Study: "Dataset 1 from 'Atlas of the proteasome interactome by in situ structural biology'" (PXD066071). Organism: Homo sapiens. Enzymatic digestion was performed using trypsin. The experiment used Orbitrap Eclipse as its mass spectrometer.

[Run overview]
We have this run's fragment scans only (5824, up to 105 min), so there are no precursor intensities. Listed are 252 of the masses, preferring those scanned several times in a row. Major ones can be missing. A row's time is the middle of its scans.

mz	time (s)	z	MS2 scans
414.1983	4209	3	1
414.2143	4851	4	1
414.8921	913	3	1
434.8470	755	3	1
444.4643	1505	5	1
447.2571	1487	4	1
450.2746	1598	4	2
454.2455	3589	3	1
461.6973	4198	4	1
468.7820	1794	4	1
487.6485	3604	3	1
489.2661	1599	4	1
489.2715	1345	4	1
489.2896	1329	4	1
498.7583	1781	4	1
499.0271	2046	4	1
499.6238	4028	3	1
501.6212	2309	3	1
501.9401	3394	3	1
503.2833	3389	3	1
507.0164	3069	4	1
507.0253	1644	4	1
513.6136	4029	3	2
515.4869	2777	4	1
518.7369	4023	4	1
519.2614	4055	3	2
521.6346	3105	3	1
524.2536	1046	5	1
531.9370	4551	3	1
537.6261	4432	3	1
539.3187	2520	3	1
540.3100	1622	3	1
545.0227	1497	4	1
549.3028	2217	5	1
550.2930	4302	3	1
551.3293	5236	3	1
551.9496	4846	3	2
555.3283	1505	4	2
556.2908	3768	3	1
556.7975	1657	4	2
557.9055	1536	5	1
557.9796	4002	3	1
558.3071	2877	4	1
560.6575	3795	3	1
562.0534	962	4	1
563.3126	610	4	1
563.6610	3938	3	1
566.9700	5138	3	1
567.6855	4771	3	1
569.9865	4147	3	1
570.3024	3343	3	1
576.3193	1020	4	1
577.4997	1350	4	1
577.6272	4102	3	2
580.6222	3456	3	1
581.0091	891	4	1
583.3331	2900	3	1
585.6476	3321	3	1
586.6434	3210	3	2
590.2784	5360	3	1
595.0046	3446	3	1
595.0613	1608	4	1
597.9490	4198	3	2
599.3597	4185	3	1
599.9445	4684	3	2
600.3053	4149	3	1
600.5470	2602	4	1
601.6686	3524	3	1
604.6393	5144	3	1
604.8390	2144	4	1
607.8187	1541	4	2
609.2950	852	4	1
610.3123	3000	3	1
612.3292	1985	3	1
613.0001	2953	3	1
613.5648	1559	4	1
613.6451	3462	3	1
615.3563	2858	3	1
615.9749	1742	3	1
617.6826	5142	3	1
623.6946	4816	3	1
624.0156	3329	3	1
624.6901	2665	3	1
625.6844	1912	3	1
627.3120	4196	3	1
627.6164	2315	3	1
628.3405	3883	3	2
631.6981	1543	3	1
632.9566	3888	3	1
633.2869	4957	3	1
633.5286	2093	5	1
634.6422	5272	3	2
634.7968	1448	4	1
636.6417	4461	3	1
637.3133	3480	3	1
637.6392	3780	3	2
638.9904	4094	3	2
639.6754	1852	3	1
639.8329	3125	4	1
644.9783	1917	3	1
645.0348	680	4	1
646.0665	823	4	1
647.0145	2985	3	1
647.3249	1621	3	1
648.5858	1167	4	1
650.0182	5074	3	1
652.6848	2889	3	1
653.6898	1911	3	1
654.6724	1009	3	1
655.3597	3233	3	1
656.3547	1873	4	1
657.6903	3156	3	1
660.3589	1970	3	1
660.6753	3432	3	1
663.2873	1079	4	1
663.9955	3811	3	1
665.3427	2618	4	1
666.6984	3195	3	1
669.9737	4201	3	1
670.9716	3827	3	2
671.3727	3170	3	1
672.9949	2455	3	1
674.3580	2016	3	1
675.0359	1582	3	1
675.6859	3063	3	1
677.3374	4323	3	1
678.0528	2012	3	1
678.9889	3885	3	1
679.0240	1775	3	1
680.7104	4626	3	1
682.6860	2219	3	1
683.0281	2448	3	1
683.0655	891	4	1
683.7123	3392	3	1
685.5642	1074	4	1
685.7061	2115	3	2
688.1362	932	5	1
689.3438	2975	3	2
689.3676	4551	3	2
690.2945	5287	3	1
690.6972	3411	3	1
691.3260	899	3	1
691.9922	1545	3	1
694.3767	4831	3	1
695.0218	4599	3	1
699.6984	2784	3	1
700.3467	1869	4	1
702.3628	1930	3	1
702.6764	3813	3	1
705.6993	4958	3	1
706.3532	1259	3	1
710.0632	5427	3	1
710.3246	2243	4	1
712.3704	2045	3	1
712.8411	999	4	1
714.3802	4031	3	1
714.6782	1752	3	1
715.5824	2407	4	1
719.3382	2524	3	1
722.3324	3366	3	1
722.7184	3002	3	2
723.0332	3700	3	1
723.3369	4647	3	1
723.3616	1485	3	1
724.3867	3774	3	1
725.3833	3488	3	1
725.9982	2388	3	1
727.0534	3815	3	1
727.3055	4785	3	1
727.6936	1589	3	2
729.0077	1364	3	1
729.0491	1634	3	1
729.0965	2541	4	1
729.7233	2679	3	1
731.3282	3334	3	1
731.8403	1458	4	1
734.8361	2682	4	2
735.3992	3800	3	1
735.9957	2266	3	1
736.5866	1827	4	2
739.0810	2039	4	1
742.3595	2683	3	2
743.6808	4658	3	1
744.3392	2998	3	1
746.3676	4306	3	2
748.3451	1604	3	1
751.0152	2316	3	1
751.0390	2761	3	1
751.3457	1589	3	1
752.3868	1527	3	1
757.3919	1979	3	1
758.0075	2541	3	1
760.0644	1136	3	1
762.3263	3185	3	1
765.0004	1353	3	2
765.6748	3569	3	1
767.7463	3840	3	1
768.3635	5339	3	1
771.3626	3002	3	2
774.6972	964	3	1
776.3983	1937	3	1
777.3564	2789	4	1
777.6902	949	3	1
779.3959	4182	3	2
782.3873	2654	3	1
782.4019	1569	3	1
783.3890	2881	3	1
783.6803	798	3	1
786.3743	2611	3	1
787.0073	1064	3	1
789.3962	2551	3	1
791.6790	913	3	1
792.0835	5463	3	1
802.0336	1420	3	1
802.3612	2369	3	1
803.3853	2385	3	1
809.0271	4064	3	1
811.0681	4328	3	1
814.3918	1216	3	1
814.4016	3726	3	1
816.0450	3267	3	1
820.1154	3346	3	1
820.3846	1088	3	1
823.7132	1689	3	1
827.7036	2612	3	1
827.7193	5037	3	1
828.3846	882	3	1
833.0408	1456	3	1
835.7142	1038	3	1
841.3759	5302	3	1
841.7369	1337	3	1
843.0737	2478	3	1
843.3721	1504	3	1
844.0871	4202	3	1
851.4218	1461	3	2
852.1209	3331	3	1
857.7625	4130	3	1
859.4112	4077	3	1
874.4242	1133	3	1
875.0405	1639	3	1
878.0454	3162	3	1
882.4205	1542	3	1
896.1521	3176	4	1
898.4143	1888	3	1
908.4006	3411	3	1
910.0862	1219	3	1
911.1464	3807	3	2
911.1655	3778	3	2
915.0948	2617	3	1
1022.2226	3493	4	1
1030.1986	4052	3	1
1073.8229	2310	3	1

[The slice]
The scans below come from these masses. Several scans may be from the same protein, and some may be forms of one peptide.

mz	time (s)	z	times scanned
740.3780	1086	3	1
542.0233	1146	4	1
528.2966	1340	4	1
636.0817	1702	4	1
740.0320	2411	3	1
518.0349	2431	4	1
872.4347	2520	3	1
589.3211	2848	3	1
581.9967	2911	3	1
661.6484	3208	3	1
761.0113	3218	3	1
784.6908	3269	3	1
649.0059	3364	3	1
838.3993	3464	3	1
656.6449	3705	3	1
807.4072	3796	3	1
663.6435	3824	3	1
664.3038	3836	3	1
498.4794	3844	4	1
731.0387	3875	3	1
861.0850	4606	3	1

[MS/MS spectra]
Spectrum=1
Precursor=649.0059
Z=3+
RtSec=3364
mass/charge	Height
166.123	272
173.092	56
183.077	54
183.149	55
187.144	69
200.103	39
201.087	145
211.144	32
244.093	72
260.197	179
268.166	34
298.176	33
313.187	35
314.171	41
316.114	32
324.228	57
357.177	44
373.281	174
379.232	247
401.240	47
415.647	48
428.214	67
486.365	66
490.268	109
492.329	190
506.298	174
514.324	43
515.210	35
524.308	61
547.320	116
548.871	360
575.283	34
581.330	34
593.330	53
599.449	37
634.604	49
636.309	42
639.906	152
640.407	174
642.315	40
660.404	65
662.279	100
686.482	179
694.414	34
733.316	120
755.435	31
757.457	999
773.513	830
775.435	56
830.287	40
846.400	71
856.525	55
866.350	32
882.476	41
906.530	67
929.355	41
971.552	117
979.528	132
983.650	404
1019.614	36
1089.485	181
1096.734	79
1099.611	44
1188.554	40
Fragment matches:
547.32 y5
660.40 y6
757.46 y7
379.23 y7^2+
856.53 y8
971.55 y9
1099.61 y10
200.10 b2
515.21 b5
662.28 b6
733.32 b7
846.40 b8
1089.49 b10
1188.55 b11
183.08 b2-NH3
298.18 internal-PLS
313.19 internal-ALQ
316.11 internal-DEA
357.18 internal-LQD
428.21 internal-ALQD
Plausible peptides:
* AQDEAFALQDVPLSSVVR (99%)
Protein: Large ribosomal subunit protein uL11m (MRPL11, Q9Y3B7)

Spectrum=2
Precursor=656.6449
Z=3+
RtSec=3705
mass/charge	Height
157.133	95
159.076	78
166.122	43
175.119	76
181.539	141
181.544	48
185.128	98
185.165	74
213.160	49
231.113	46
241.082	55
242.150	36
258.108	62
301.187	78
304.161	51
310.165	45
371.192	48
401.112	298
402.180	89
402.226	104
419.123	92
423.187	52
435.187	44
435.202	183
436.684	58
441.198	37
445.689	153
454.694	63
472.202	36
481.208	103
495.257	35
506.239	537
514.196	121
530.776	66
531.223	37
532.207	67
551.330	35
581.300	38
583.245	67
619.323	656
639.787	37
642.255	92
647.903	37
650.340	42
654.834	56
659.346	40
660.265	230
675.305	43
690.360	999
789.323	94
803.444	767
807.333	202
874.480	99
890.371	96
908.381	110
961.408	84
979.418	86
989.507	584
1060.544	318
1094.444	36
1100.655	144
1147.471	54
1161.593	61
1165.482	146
Fragment matches:
175.12 y1
304.16 y2
435.20 y3
506.24 y4
619.32 y5
310.17 y5^2+
690.36 y6
803.44 y7
402.23 y7^2+
874.48 y8
989.51 y9
495.26 y9^2+
1060.54 y10
530.78 y10^2+
1161.59 y11
581.30 y11^2+
654.83 y12^2+
419.12 b3
532.21 b4
660.27 b5
807.33 b6
908.38 b7
979.42 b8
1094.44 b9
1165.48 b10
241.08 b2-H2O
401.11 b3-H2O
514.20 b4-H2O
642.26 b5-H2O
789.32 b6-H2O
890.37 b7-H2O
961.41 b8-H2O
1147.47 b10-H2O
157.13 internal-AL-CO
185.13 internal-AL
242.15 internal-LQ
258.11 internal-AN(+0.98)A
371.19 internal-AN(+0.98)AL
402.18 internal-C(+57.02)LQ
435.19 internal-FTAN(+0.98)
531.22 internal-EC(+57.02)LQ
Plausible peptides:
* EEC(+57.02)LQFTAN(+0.98)ALALAMER (99%)
Protein: Proteasome subunit beta type-6 (PSMB6, P28072)

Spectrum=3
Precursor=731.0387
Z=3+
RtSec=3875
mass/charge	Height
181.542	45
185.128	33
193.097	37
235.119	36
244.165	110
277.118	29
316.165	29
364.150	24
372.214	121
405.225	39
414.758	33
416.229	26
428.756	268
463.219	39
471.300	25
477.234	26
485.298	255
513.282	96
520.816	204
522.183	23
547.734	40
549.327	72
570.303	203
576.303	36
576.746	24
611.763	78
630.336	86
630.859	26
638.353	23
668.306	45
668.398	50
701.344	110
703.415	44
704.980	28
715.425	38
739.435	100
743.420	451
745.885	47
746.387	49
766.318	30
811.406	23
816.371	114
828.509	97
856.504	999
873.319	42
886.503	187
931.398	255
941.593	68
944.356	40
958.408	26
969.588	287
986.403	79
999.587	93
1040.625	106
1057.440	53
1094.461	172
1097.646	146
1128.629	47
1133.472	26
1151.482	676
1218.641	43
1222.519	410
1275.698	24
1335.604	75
Fragment matches:
416.23 y3
513.28 y4
570.30 y5
701.34 y6
816.37 y7
931.40 y8
1094.46 y9
547.73 y9^2+
1151.48 y10
1222.52 y11
611.76 y11^2+
1335.60 y12
668.31 y12^2+
630.34 b6
743.42 b7
372.21 b7^2+
856.50 b8
428.76 b8^2+
969.59 b9
485.30 b9^2+
1040.63 b10
520.82 b10^2+
1097.65 b11
549.33 b11^2+
630.86 b12^2+
745.89 b14^2+
811.41 b15^2+
1133.47 y10-H2O
715.43 a7
828.51 a8
941.59 a9
185.13 internal-IA
235.12 internal-PH
405.23 internal-GPHI
746.39 b14^2+ 13C
Plausible peptides:
* RPYGVGLLIAGYDDMGPHIF (99%)
Protein: Proteasome subunit alpha type-1 (PSMA1, P25786)

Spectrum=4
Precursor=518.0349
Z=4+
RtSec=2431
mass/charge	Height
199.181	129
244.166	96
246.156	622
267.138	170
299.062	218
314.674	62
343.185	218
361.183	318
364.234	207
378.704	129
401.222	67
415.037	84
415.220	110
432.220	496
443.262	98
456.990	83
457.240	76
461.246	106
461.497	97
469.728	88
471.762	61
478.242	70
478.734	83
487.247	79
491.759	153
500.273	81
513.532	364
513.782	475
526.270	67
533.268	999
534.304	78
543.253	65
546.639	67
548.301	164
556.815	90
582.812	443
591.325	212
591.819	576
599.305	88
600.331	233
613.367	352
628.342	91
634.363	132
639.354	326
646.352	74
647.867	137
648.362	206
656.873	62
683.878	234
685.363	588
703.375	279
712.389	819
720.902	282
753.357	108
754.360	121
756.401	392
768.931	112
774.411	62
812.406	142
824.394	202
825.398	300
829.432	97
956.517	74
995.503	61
Fragment matches: no assignments
Plausible peptides: no reliable match

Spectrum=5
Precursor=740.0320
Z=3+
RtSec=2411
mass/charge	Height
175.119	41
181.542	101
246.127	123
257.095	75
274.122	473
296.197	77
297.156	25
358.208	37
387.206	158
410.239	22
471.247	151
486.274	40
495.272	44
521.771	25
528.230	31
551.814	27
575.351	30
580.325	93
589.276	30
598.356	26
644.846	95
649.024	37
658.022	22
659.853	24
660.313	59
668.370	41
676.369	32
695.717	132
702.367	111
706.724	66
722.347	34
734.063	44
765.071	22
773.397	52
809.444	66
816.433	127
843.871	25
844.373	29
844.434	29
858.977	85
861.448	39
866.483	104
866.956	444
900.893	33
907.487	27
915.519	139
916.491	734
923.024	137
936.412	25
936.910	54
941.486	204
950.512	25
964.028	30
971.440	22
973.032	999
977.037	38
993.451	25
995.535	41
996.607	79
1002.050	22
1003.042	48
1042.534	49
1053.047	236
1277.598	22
Fragment matches:
358.21 y3
589.28 y5
660.31 y6
773.40 y7
387.21 y7^2+
844.43 y8
941.49 y9
471.25 y9^2+
1042.53 y10
521.77 y10^2+
598.36 b7
1277.60 b13
297.16 b4-H2O
410.24 b5-H2O
Plausible peptides:
* GASVLAVDENGYTPALAC(+57.02)APNK (90%)
Protein: Serine/threonine-protein phosphatase 6 regulatory ankyrin repeat subunit A (ANKRD28, O15084)

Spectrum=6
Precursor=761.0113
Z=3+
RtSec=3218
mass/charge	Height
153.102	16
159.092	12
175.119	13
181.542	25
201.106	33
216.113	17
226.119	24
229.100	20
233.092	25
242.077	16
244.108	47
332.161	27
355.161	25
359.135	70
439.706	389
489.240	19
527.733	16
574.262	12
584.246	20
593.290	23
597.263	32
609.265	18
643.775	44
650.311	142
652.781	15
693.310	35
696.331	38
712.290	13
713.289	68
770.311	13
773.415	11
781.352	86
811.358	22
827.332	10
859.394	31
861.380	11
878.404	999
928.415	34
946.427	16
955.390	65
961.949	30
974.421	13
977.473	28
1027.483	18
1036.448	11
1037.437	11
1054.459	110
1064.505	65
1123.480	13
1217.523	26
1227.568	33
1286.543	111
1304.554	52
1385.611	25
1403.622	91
Fragment matches:
175.12 y1
593.29 y5
650.31 y6
781.35 y7
878.40 y8
439.71 y8^2+
977.47 y9
489.24 y9^2+
1064.51 y10
1227.57 y11
961.95 y18^2+
244.11 b2
359.14 b3
584.25 b5
713.29 b6
770.31 b7
827.33 b8
955.39 b9
1054.46 b10
1217.52 b11
1304.55 b12
1403.62 b13
861.38 y8-NH3
1036.45 b10-H2O
1037.44 b10-NH3
1286.54 b12-H2O
1385.61 b13-H2O
216.11 a2
201.11 internal-PM-CO
226.12 internal-PQ
229.10 internal-PM
355.16 internal-PQE
597.26 internal-PQEGGQ
159.09 immonium W
Plausible peptides:
* GWDPQEGGQVYSVPMGGMMVR (99%)
Protein: Proteasome subunit beta type-6 (PSMB6, P28072)

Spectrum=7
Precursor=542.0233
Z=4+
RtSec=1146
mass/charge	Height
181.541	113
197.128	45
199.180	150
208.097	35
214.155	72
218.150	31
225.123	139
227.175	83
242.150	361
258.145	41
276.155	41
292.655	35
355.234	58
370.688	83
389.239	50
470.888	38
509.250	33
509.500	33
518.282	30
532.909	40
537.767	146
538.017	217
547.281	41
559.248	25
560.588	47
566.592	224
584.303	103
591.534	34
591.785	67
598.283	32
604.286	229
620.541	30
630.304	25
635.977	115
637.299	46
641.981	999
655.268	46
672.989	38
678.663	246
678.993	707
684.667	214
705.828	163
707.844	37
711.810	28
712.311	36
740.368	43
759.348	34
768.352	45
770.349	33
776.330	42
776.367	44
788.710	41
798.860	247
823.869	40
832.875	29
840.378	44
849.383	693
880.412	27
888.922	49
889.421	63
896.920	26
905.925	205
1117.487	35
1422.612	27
Fragment matches:
276.16 y2
389.24 y3
518.28 y4
776.37 y6
1117.49 y9
559.25 y9^2+
637.30 y10^2+
705.83 y11^2+
470.89 y11^3+
770.35 y12^2+
798.86 y13^2+
532.91 y13^3+
849.38 y14^2+
566.59 y14^3+
905.93 y15^2+
604.29 y15^3+
641.98 y16^3+
684.67 y17^3+
242.15 b2
355.23 b3
888.92 b15^2+
258.15 y2-H2O
630.30 y5-NH3
759.35 y6-NH3
840.38 y14-H2O^2+
896.92 y15-H2O^2+
225.12 b2-NH3
880.41 b15-NH3^2+
214.16 a2
537.77 p-NH3^4+
199.18 internal-LL-CO
227.18 internal-LL
538.02 p-NH3^4+ 13C
889.42 b15^2+ 13C
Plausible peptides:
* LQLLTGEHRPEDEEELEK (99%)
Protein: Metaxin-1 (MTX1, Q13505)

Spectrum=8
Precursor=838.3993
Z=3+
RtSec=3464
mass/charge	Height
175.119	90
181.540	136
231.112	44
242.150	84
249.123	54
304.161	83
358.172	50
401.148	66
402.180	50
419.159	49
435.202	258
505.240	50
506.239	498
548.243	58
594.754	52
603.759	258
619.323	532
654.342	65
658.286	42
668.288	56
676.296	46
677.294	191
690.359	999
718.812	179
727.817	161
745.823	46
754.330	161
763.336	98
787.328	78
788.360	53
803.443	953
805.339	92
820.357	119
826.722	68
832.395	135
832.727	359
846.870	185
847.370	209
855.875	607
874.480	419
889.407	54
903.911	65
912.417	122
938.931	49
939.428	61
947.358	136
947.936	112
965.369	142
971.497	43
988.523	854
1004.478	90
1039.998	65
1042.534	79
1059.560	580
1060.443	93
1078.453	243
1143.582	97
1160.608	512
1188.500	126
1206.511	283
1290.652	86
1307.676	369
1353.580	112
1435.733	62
Compared with scan 2, the neutral mass is about 545.26 Da heavier. Recurring here: that scan's y1, y2, y3, y4, y5, y6, y7 and y8.
Fragment matches:
175.12 y1
304.16 y2
435.20 y3
506.24 y4
619.32 y5
690.36 y6
803.44 y7
874.48 y8
988.52 y9
1059.56 y10
1160.61 y11
1307.68 y12
654.34 y12^2+
1435.73 y13
419.16 b4
676.30 b6
805.34 b7
965.37 b8
1078.45 b9
1206.51 b10
603.76 b10^2+
1353.58 b11
677.29 b11^2+
727.82 b12^2+
763.34 b13^2+
820.36 b14^2+
855.88 b15^2+
912.42 b16^2+
947.94 b17^2+
1004.48 b18^2+
1040.00 b19^2+
971.50 y9-NH3
1042.53 y10-NH3
1143.58 y11-NH3
1290.65 y12-NH3
401.15 b4-H2O
658.29 b6-H2O
787.33 b7-H2O
947.36 b8-H2O
1060.44 b9-H2O
1188.50 b10-H2O
594.75 b10-H2O^2+
668.29 b11-H2O^2+
718.81 b12-H2O^2+
754.33 b13-H2O^2+
846.87 b15-H2O^2+
847.37 b15-NH3^2+
903.91 b16-NH3^2+
938.93 b17-H2O^2+
939.43 b17-NH3^2+
832.40 p-H2O^3+
832.73 p-NH3^3+
231.11 internal-FT-H2O
242.15 internal-LQ
249.12 internal-FT
358.17 internal-TANA
402.18 internal-C(+57.02)LQ
Plausible peptides:
* EGMTKEEC(+57.02)LQFTANALALAMER (99%)
Protein: Proteasome subunit beta type-6 (PSMB6, P28072)

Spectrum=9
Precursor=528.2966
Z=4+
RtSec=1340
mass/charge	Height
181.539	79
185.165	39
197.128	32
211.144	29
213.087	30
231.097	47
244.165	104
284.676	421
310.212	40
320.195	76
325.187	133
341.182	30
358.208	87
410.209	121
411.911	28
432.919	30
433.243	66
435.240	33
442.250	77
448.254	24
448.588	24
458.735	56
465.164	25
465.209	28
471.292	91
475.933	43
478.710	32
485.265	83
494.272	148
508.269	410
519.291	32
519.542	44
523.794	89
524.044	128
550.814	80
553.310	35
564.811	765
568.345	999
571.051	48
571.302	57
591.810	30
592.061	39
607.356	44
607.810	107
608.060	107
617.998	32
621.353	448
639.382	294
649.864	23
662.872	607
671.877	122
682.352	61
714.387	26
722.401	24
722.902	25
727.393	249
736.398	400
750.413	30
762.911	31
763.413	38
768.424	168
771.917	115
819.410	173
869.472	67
Fragment matches:
244.17 y2
358.21 y3
471.29 y4
568.35 y5
284.68 y5^2+
639.38 y6
320.20 y6^2+
768.42 y7
869.47 y8
435.24 y8^2+
553.31 b5
682.35 b6
819.41 b7
410.21 b7^2+
458.74 b8^2+
508.27 b9^2+
564.81 b10^2+
621.35 b11^2+
671.88 b12^2+
448.25 b12^3+
736.40 b13^2+
771.92 b14^2+
341.18 y3-NH3
750.41 y7-H2O
662.87 b12-H2O^2+
727.39 b13-H2O^2+
762.91 b14-H2O^2+
523.79 p-H2O^4+
524.04 p-NH3^4+
197.13 internal-PV
211.14 internal-PL
213.09 internal-TE-H2O
231.10 internal-TE
310.21 internal-PVL
325.19 internal-PLN
448.59 b12^3+ 13C
763.41 b14-H2O^2+ 13C
Plausible peptides:
* RVAPEEHPVLLTEAPLNPK (99%)
Protein: Actin, cytoplasmic 2 (ACTG1, P63261) (or a close relative)

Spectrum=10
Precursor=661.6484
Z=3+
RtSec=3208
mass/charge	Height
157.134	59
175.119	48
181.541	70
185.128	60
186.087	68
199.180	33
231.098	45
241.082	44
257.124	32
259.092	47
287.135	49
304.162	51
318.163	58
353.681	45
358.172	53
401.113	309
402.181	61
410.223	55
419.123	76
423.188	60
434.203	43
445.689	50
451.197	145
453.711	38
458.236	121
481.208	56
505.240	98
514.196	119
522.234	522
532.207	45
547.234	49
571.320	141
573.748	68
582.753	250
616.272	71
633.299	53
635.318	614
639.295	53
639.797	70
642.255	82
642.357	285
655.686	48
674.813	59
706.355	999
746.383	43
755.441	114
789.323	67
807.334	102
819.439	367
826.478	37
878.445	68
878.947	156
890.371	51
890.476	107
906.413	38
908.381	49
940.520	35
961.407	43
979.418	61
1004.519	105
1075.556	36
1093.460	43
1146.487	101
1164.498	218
Relative to scan 2, this peptide measures about 15.01 Da heavier. The peaks in common include scan 2's b3, b4, b6, b7, b8, y1 and y2. Moved by the same mass: scan 2's y9 to 1004.52, y10 to 1075.56.
Fragment matches:
175.12 y1
304.16 y2
451.20 y3
522.23 y4
635.32 y5
318.16 y5^2+
706.36 y6
353.68 y6^2+
819.44 y7
410.22 y7^2+
890.48 y8
1004.52 y9
1075.56 y10
259.09 b2
419.12 b3
532.21 b4
807.33 b6
908.38 b7
979.42 b8
1093.46 b9
1164.50 b10
287.14 y2-NH3
458.24 y4-CH4SO
571.32 y5-CH4SO
642.36 y6-CH4SO
755.44 y7-CH4SO
826.48 y8-CH4SO
940.52 y9-CH4SO
241.08 b2-H2O
401.11 b3-H2O
514.20 b4-H2O
642.26 b5-H2O
789.32 b6-H2O
890.37 b7-H2O
961.41 b8-H2O
1146.49 b10-H2O
231.10 a2
157.13 internal-AL-CO
185.13 internal-AL
186.09 internal-AN
257.12 internal-ANA
358.17 internal-TANA
402.18 internal-C(+57.02)LQ
434.20 internal-FTAN
Plausible peptides:
* EEC(+57.02)LQFTANALALAM(+15.99)ER (99%)
Protein: Proteasome subunit beta type-6 (PSMB6, P28072)

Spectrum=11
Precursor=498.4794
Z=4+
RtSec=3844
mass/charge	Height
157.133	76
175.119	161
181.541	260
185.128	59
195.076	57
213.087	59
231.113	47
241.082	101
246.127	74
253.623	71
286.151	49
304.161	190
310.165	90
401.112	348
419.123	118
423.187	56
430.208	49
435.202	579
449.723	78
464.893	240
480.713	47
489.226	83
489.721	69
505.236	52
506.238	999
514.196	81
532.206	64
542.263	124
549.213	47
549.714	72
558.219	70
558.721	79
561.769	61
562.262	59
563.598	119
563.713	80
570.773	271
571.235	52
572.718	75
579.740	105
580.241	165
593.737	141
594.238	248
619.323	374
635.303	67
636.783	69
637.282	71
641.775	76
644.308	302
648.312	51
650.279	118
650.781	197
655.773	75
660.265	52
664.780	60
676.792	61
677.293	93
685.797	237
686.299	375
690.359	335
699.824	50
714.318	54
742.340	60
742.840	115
Fragment matches: no assignments
Plausible peptides: no reliable match

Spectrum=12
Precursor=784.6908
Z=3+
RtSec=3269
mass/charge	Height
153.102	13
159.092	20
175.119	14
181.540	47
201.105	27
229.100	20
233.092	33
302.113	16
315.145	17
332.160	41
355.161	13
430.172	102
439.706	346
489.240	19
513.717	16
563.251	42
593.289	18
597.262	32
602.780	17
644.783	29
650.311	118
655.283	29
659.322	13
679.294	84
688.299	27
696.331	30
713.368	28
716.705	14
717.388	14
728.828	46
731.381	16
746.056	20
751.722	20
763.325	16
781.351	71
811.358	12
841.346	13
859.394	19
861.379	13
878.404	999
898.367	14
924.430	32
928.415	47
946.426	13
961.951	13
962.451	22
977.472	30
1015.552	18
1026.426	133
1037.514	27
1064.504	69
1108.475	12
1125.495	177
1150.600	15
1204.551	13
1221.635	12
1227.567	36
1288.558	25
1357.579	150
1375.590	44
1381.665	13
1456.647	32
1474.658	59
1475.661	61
Relative to scan 6, this peptide measures about 71.04 Da heavier. The peaks in common include scan 6's y7, y8, y8^2+, y9, y9^2+, y10, y11 and y18^2+. Moved by the same mass: scan 6's b2 to 315.15 (b3 here), b3 to 430.17 (b4 here), b5 to 655.28 (b6 here), b7 to 841.35 (b8 here), b8 to 898.37 (b9 here).
Fragment matches:
175.12 y1
593.29 y5
650.31 y6
781.35 y7
878.40 y8
439.71 y8^2+
977.47 y9
489.24 y9^2+
1064.50 y10
1227.57 y11
961.95 y18^2+
315.15 b3
430.17 b4
655.28 b6
841.35 b8
898.37 b9
1026.43 b10
1125.50 b11
1288.56 b12
1375.59 b13
1474.66 b14
861.38 y8-NH3
1108.48 b11-NH3
1357.58 b13-H2O
1456.65 b14-H2O
201.11 internal-PM-CO
229.10 internal-PM
302.11 internal-WD
355.16 internal-PQE
597.26 internal-PQEGGQ
159.09 immonium W
962.45 y18^2+ 13C
1475.66 b14 13C
Plausible peptides:
* AGWDPQEGGQVYSVPMGGMMVR (99%)
Protein: Proteasome subunit beta type-6 (PSMB6, P28072)

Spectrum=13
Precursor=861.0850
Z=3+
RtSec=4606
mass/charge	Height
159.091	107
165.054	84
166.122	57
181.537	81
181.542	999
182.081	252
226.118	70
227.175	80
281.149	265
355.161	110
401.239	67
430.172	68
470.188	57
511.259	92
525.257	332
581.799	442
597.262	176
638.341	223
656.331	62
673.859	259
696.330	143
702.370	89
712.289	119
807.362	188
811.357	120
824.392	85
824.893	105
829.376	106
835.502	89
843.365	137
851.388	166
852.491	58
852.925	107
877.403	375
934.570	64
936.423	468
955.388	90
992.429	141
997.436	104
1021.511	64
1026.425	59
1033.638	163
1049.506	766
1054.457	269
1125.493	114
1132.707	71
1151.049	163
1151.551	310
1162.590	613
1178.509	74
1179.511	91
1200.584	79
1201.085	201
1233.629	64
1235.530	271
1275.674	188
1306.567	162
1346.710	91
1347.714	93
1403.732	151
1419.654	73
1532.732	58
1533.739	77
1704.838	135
Fragment matches:
182.08 y1
281.15 y2
877.40 y8
992.43 y9
1178.51 y10
1235.53 y11
1306.57 y12
1419.65 y13
1532.73 y14
936.42 b8
1049.51 b9
525.26 b9^2+
1162.59 b10
581.80 b10^2+
1275.67 b11
638.34 b11^2+
1346.71 b12
673.86 b12^2+
1403.73 b13
702.37 b13^2+
1704.84 b15
852.93 b15^2+
1151.05 b21^2+
1200.58 b22^2+
1201.09 y22-NH3^2+
1021.51 a9
226.12 internal-PQ
227.18 internal-II
355.16 internal-PQE
430.17 internal-AGWD
470.19 internal-DPQE
597.26 internal-PQEGGQ
159.09 immonium W
1151.55 b21^2+ 13C
1179.51 y10 13C
1347.71 b12 13C
1533.74 y14 13C
Plausible peptides:
* YREDLMAGIIIAGWDPQEGGQVY (90%)
Protein: Proteasome subunit beta type-6 (PSMB6, P28072)

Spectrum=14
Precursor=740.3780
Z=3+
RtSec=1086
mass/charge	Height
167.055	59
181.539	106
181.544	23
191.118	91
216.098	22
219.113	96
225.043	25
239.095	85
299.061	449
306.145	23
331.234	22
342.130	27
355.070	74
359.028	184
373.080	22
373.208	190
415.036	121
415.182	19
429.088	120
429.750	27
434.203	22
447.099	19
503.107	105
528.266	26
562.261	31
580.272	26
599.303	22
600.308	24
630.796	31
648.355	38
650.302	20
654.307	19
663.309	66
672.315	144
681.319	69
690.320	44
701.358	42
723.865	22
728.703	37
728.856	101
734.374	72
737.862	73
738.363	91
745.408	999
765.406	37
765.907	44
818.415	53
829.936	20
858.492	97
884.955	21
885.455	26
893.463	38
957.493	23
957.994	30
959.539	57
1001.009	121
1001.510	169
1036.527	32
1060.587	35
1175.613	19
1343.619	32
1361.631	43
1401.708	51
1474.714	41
Fragment matches: no assignments
Plausible peptides: unknown

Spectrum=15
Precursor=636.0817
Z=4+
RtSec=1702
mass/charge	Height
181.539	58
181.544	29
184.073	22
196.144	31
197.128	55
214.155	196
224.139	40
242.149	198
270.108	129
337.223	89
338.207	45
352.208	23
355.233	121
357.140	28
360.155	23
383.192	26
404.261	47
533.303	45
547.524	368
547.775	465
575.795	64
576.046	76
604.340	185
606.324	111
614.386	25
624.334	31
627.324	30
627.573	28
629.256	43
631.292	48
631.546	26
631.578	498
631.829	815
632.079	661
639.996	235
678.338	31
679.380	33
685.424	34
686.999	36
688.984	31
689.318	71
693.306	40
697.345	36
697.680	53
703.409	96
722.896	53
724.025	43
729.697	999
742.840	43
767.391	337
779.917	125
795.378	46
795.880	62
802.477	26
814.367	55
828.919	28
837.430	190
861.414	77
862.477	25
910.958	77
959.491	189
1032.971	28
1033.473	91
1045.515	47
Fragment matches:
404.26 y3
533.30 y4
604.34 y5
703.41 y6
352.21 y6^2+
802.48 y7
679.38 y12^2+
722.90 y13^2+
779.92 y14^2+
837.43 y15^2+
910.96 y16^2+
959.49 y17^2+
640.00 y17^3+
678.34 y18^3+
1045.52 y19^2+
697.35 y19^3+
729.70 y20^3+
547.52 y20^4+
767.39 y21^3+
575.80 y21^4+
242.15 b2
355.23 b3
624.33 b6
828.92 y15-NH3^2+
224.14 b2-H2O
337.22 b3-H2O
338.21 b3-NH3
606.32 b6-H2O
861.41 b16-H2O^2+
214.16 a2
631.58 p-H2O^4+
631.83 p-NH3^4+
270.11 internal-PGD
360.16 internal-DPF
383.19 internal-LPGD
629.26 internal-PGDPFD
547.78 y20^4+ 13C
576.05 y21^4+ 13C
632.08 p-NH3^4+ 13C
697.68 y19^3+ 13C
Plausible peptides:
* QILPGDPFDNSSRPSQVVAETRK (99%)
Protein: Elongation factor 2 (EEF2, P13639)

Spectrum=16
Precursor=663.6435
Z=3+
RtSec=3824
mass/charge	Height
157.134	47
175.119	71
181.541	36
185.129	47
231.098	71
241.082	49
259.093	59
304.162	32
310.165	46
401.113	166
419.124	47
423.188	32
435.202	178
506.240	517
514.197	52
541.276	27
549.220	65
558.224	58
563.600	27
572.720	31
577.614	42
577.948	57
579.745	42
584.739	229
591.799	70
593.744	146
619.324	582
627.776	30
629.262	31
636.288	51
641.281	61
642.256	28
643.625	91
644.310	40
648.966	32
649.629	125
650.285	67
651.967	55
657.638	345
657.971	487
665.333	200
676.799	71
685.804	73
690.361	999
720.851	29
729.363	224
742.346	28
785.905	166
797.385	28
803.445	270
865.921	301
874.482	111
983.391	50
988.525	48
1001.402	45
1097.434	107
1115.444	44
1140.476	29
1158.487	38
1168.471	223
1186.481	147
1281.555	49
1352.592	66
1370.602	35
Fragment matches: no assignments
Plausible peptides: unassigned

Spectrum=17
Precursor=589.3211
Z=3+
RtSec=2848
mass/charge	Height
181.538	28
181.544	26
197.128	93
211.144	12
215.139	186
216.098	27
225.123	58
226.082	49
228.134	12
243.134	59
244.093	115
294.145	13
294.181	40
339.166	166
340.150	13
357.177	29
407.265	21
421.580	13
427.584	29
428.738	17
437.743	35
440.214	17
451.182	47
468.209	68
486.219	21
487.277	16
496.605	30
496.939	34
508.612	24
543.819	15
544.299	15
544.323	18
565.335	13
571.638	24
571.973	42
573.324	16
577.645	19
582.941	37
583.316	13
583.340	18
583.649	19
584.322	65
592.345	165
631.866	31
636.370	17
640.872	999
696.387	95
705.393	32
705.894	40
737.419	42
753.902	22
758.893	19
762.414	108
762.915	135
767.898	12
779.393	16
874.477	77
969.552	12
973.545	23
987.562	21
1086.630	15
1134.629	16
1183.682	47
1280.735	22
Fragment matches:
294.18 y2
407.27 y3
565.34 y5
636.37 y6
737.42 y7
874.48 y8
437.74 y8^2+
973.55 y9
487.28 y9^2+
1086.63 y10
543.82 y10^2+
1183.68 y11
592.35 y11^2+
1280.74 y12
640.87 y12^2+
705.39 y13^2+
762.41 y14^2+
508.61 y14^3+
243.13 b2
357.18 b3
486.22 b4
428.74 y8-H2O^2+
583.34 y11-H2O^2+
631.87 y12-H2O^2+
696.39 y13-H2O^2+
753.90 y14-NH3^2+
225.12 b2-H2O
339.17 b3-H2O
340.15 b3-NH3
468.21 b4-H2O
215.14 a2
583.32 p-H2O^3+
583.65 p-NH3^3+
211.14 internal-PL
216.10 internal-NE-CO
226.08 internal-NE-H2O
228.13 internal-LN
244.09 internal-NE
544.32 internal-PPLVH
705.89 y13^2+ 13C
762.92 y14^2+ 13C
Plausible peptides:
* ELNEPPLVHTAASLFK (99%)
Protein: Proteasome subunit beta type-6 (PSMB6, P28072)

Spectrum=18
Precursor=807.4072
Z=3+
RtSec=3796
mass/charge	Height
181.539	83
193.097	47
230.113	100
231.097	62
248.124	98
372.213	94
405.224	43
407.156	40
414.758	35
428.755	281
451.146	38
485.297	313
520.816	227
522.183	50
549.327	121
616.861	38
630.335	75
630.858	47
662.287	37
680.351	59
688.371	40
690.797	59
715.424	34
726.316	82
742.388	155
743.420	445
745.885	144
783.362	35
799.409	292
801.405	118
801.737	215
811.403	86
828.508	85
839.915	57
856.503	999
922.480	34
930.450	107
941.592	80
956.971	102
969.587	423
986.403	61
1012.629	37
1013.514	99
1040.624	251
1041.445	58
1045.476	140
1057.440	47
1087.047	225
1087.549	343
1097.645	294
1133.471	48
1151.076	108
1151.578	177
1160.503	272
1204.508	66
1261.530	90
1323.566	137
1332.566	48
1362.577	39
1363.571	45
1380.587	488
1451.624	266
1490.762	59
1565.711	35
Compared with scan 3, the neutral mass is about 229.11 Da heavier. Recurring here: that scan's b9^2+, b10, b10^2+, b11, b11^2+, b12^2+, b14^2+ and b15^2+. Shifted by that mass: scan 3's y4 to 742.39 (y6 here), y5 to 799.41 (y7 here), y6 to 930.45 (y8 here), y7 to 1045.48 (y9 here), y8 to 1160.50 (y10 here).
Fragment matches:
248.12 y2
742.39 y6
799.41 y7
930.45 y8
1045.48 y9
1160.50 y10
1323.57 y11
662.29 y11^2+
1380.59 y12
690.80 y12^2+
1451.62 y13
726.32 y13^2+
630.34 b6
743.42 b7
372.21 b7^2+
856.50 b8
428.76 b8^2+
969.59 b9
485.30 b9^2+
1040.62 b10
520.82 b10^2+
1097.65 b11
549.33 b11^2+
630.86 b12^2+
688.37 b13^2+
1490.76 b14
745.89 b14^2+
811.40 b15^2+
839.92 b16^2+
956.97 b18^2+
1013.51 b19^2+
1087.05 b20^2+
1151.08 b21^2+
230.11 y2-H2O
231.10 y2-NH3
1362.58 y12-H2O
1363.57 y12-NH3
715.42 a7
828.51 a8
941.59 a9
1012.63 a10
801.41 p-H2O^3+
801.74 p-NH3^3+
405.22 internal-GPHI
407.16 internal-AGYD
451.15 internal-GYDD
1087.55 b20^2+ 13C
1151.58 b21^2+ 13C
Plausible peptides:
* RPYGVGLLIAGYDDMGPHIFQT (99%)
Protein: Proteasome subunit alpha type-1 (PSMA1, P25786)

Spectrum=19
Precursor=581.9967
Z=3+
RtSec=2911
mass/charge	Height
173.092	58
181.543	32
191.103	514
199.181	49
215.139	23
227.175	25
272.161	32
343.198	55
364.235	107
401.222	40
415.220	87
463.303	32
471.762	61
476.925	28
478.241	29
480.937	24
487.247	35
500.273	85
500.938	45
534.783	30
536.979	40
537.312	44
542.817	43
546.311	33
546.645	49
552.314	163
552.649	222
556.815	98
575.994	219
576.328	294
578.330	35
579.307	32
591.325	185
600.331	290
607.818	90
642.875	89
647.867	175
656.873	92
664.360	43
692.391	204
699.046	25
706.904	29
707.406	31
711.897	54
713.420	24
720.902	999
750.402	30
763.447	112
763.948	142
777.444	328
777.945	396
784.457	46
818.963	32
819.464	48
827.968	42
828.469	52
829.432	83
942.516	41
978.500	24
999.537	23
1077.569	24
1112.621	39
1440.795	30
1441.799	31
Fragment matches:
191.10 y2
227.18 b2
364.24 b3
463.30 b4
578.33 b5
829.43 b7
415.22 b7^2+
942.52 b8
471.76 b8^2+
999.54 b9
500.27 b9^2+
1112.62 b10
556.82 b10^2+
600.33 b11^2+
656.87 b12^2+
692.39 b13^2+
1440.80 b14
720.90 b14^2+
777.44 b15^2+
827.97 b16^2+
173.09 y2-H2O
343.20 y4-H2O
784.46 y9-H2O
750.40 y15-H2O^2+
591.33 b11-H2O^2+
647.87 b12-H2O^2+
711.90 b14-H2O^2+
818.96 b16-H2O^2+
199.18 a2
575.99 p-H2O^3+
215.14 internal-LT
272.16 internal-SIA
576.33 p-H2O^3+ 13C
777.95 b15^2+ 13C
819.46 b16-H2O^2+ 13C
828.47 b16^2+ 13C
1441.80 b14 13C
Plausible peptides:
* ILHVDNHIGISIAGLTA (99%)
Protein: Proteasome subunit alpha type-1 (PSMA1, P25786)

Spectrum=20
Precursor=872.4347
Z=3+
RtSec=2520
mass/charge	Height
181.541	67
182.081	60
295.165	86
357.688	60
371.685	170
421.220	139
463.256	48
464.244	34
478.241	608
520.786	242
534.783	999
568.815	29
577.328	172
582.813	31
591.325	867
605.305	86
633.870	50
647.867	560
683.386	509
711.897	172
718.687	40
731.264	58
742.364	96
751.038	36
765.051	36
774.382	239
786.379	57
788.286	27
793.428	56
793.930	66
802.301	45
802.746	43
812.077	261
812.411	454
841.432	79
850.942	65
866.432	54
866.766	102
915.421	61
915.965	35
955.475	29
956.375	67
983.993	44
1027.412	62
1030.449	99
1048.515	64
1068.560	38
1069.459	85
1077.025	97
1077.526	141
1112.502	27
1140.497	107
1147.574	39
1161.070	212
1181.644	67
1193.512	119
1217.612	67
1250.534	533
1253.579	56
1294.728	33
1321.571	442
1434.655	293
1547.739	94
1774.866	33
Fragment matches: no assignments
Plausible peptides: unknown

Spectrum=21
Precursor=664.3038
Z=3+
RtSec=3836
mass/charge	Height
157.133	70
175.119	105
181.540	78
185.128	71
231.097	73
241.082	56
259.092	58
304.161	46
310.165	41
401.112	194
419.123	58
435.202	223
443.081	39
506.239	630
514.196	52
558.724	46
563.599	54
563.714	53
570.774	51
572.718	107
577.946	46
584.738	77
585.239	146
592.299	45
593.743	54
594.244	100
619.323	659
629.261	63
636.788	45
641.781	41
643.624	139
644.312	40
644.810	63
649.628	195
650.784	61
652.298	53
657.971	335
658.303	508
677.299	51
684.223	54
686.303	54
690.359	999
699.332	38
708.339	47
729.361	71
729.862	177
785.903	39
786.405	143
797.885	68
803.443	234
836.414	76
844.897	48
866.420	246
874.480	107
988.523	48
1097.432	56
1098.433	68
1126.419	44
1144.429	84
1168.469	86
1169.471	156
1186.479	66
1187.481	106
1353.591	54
Compared with scan 2, this peptide measures about 22.98 Da heavier. The peaks in common include that scan's y2, y3, y4, y5, y5^2+, y6, y7 and y8.
Fragment matches:
175.12 y1
304.16 y2
435.20 y3
506.24 y4
619.32 y5
310.17 y5^2+
690.36 y6
803.44 y7
874.48 y8
988.52 y9
443.08 b3
684.22 b5
658.30 p-H2O^3+
157.13 internal-AL-CO
185.13 internal-AL
Plausible peptides:
* EEC(+57.02)LQFTANALALAMER with an aluminium ion in place of three protons (+23.958 Da); the site is not settled (90%)
Protein: Proteasome subunit beta type-6 (PSMB6, P28072)

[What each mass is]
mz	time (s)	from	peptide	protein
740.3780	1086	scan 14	unknown	-
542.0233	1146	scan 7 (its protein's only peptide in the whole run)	LQLLTGEHRPEDEEELEK	MTX1 (rests on one peptide)
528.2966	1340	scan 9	RVAPEEHPVLLTEAPLNPK	ACTG1 (or a close relative)
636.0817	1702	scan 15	QILPGDPFDNSSRPSQVVAETRK	EEF2
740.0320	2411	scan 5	GASVLAVDENGYTPALAC(+57.02)APNK	ANKRD28
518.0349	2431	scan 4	unknown	-
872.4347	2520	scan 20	unknown	-
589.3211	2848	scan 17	ELNEPPLVHTAASLFK	PSMB6
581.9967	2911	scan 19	ILHVDNHIGISIAGLTA	PSMA1
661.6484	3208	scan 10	EEC(+57.02)LQFTANALALAM(+15.99)ER	PSMB6
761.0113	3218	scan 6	GWDPQEGGQVYSVPMGGMMVR	PSMB6
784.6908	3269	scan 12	AGWDPQEGGQVYSVPMGGMMVR	PSMB6
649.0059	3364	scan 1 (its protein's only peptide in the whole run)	AQDEAFALQDVPLSSVVR	MRPL11 (rests on one peptide)
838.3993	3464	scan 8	EGMTKEEC(+57.02)LQFTANALALAMER	PSMB6
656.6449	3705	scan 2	EEC(+57.02)LQFTAN(+0.98)ALALAMER	PSMB6
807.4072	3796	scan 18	RPYGVGLLIAGYDDMGPHIFQT	PSMA1
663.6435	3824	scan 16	unknown	-
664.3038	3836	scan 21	EEC(+57.02)LQFTANALALAMER with an aluminium ion in place of three protons (+23.958 Da); the site is not settled	PSMB6
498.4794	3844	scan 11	unknown	-
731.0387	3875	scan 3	RPYGVGLLIAGYDDMGPHIF	PSMA1
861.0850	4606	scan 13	YREDLMAGIIIAGWDPQEGGQVY	PSMB6

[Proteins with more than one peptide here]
- Scans 2, 6, 8, 10, 12, 13, 17 and 21: 6 peptides of Proteasome subunit beta type-6 (PSMB6, P28072). These scans cover residues 103-118, 124-156 and 179-200 of its 239 residues.
- Scans 3, 18 and 19: 3 peptides of Proteasome subunit alpha type-1 (PSMA1, P25786). These scans cover residues 63-79 and 126-147 of its 263 residues.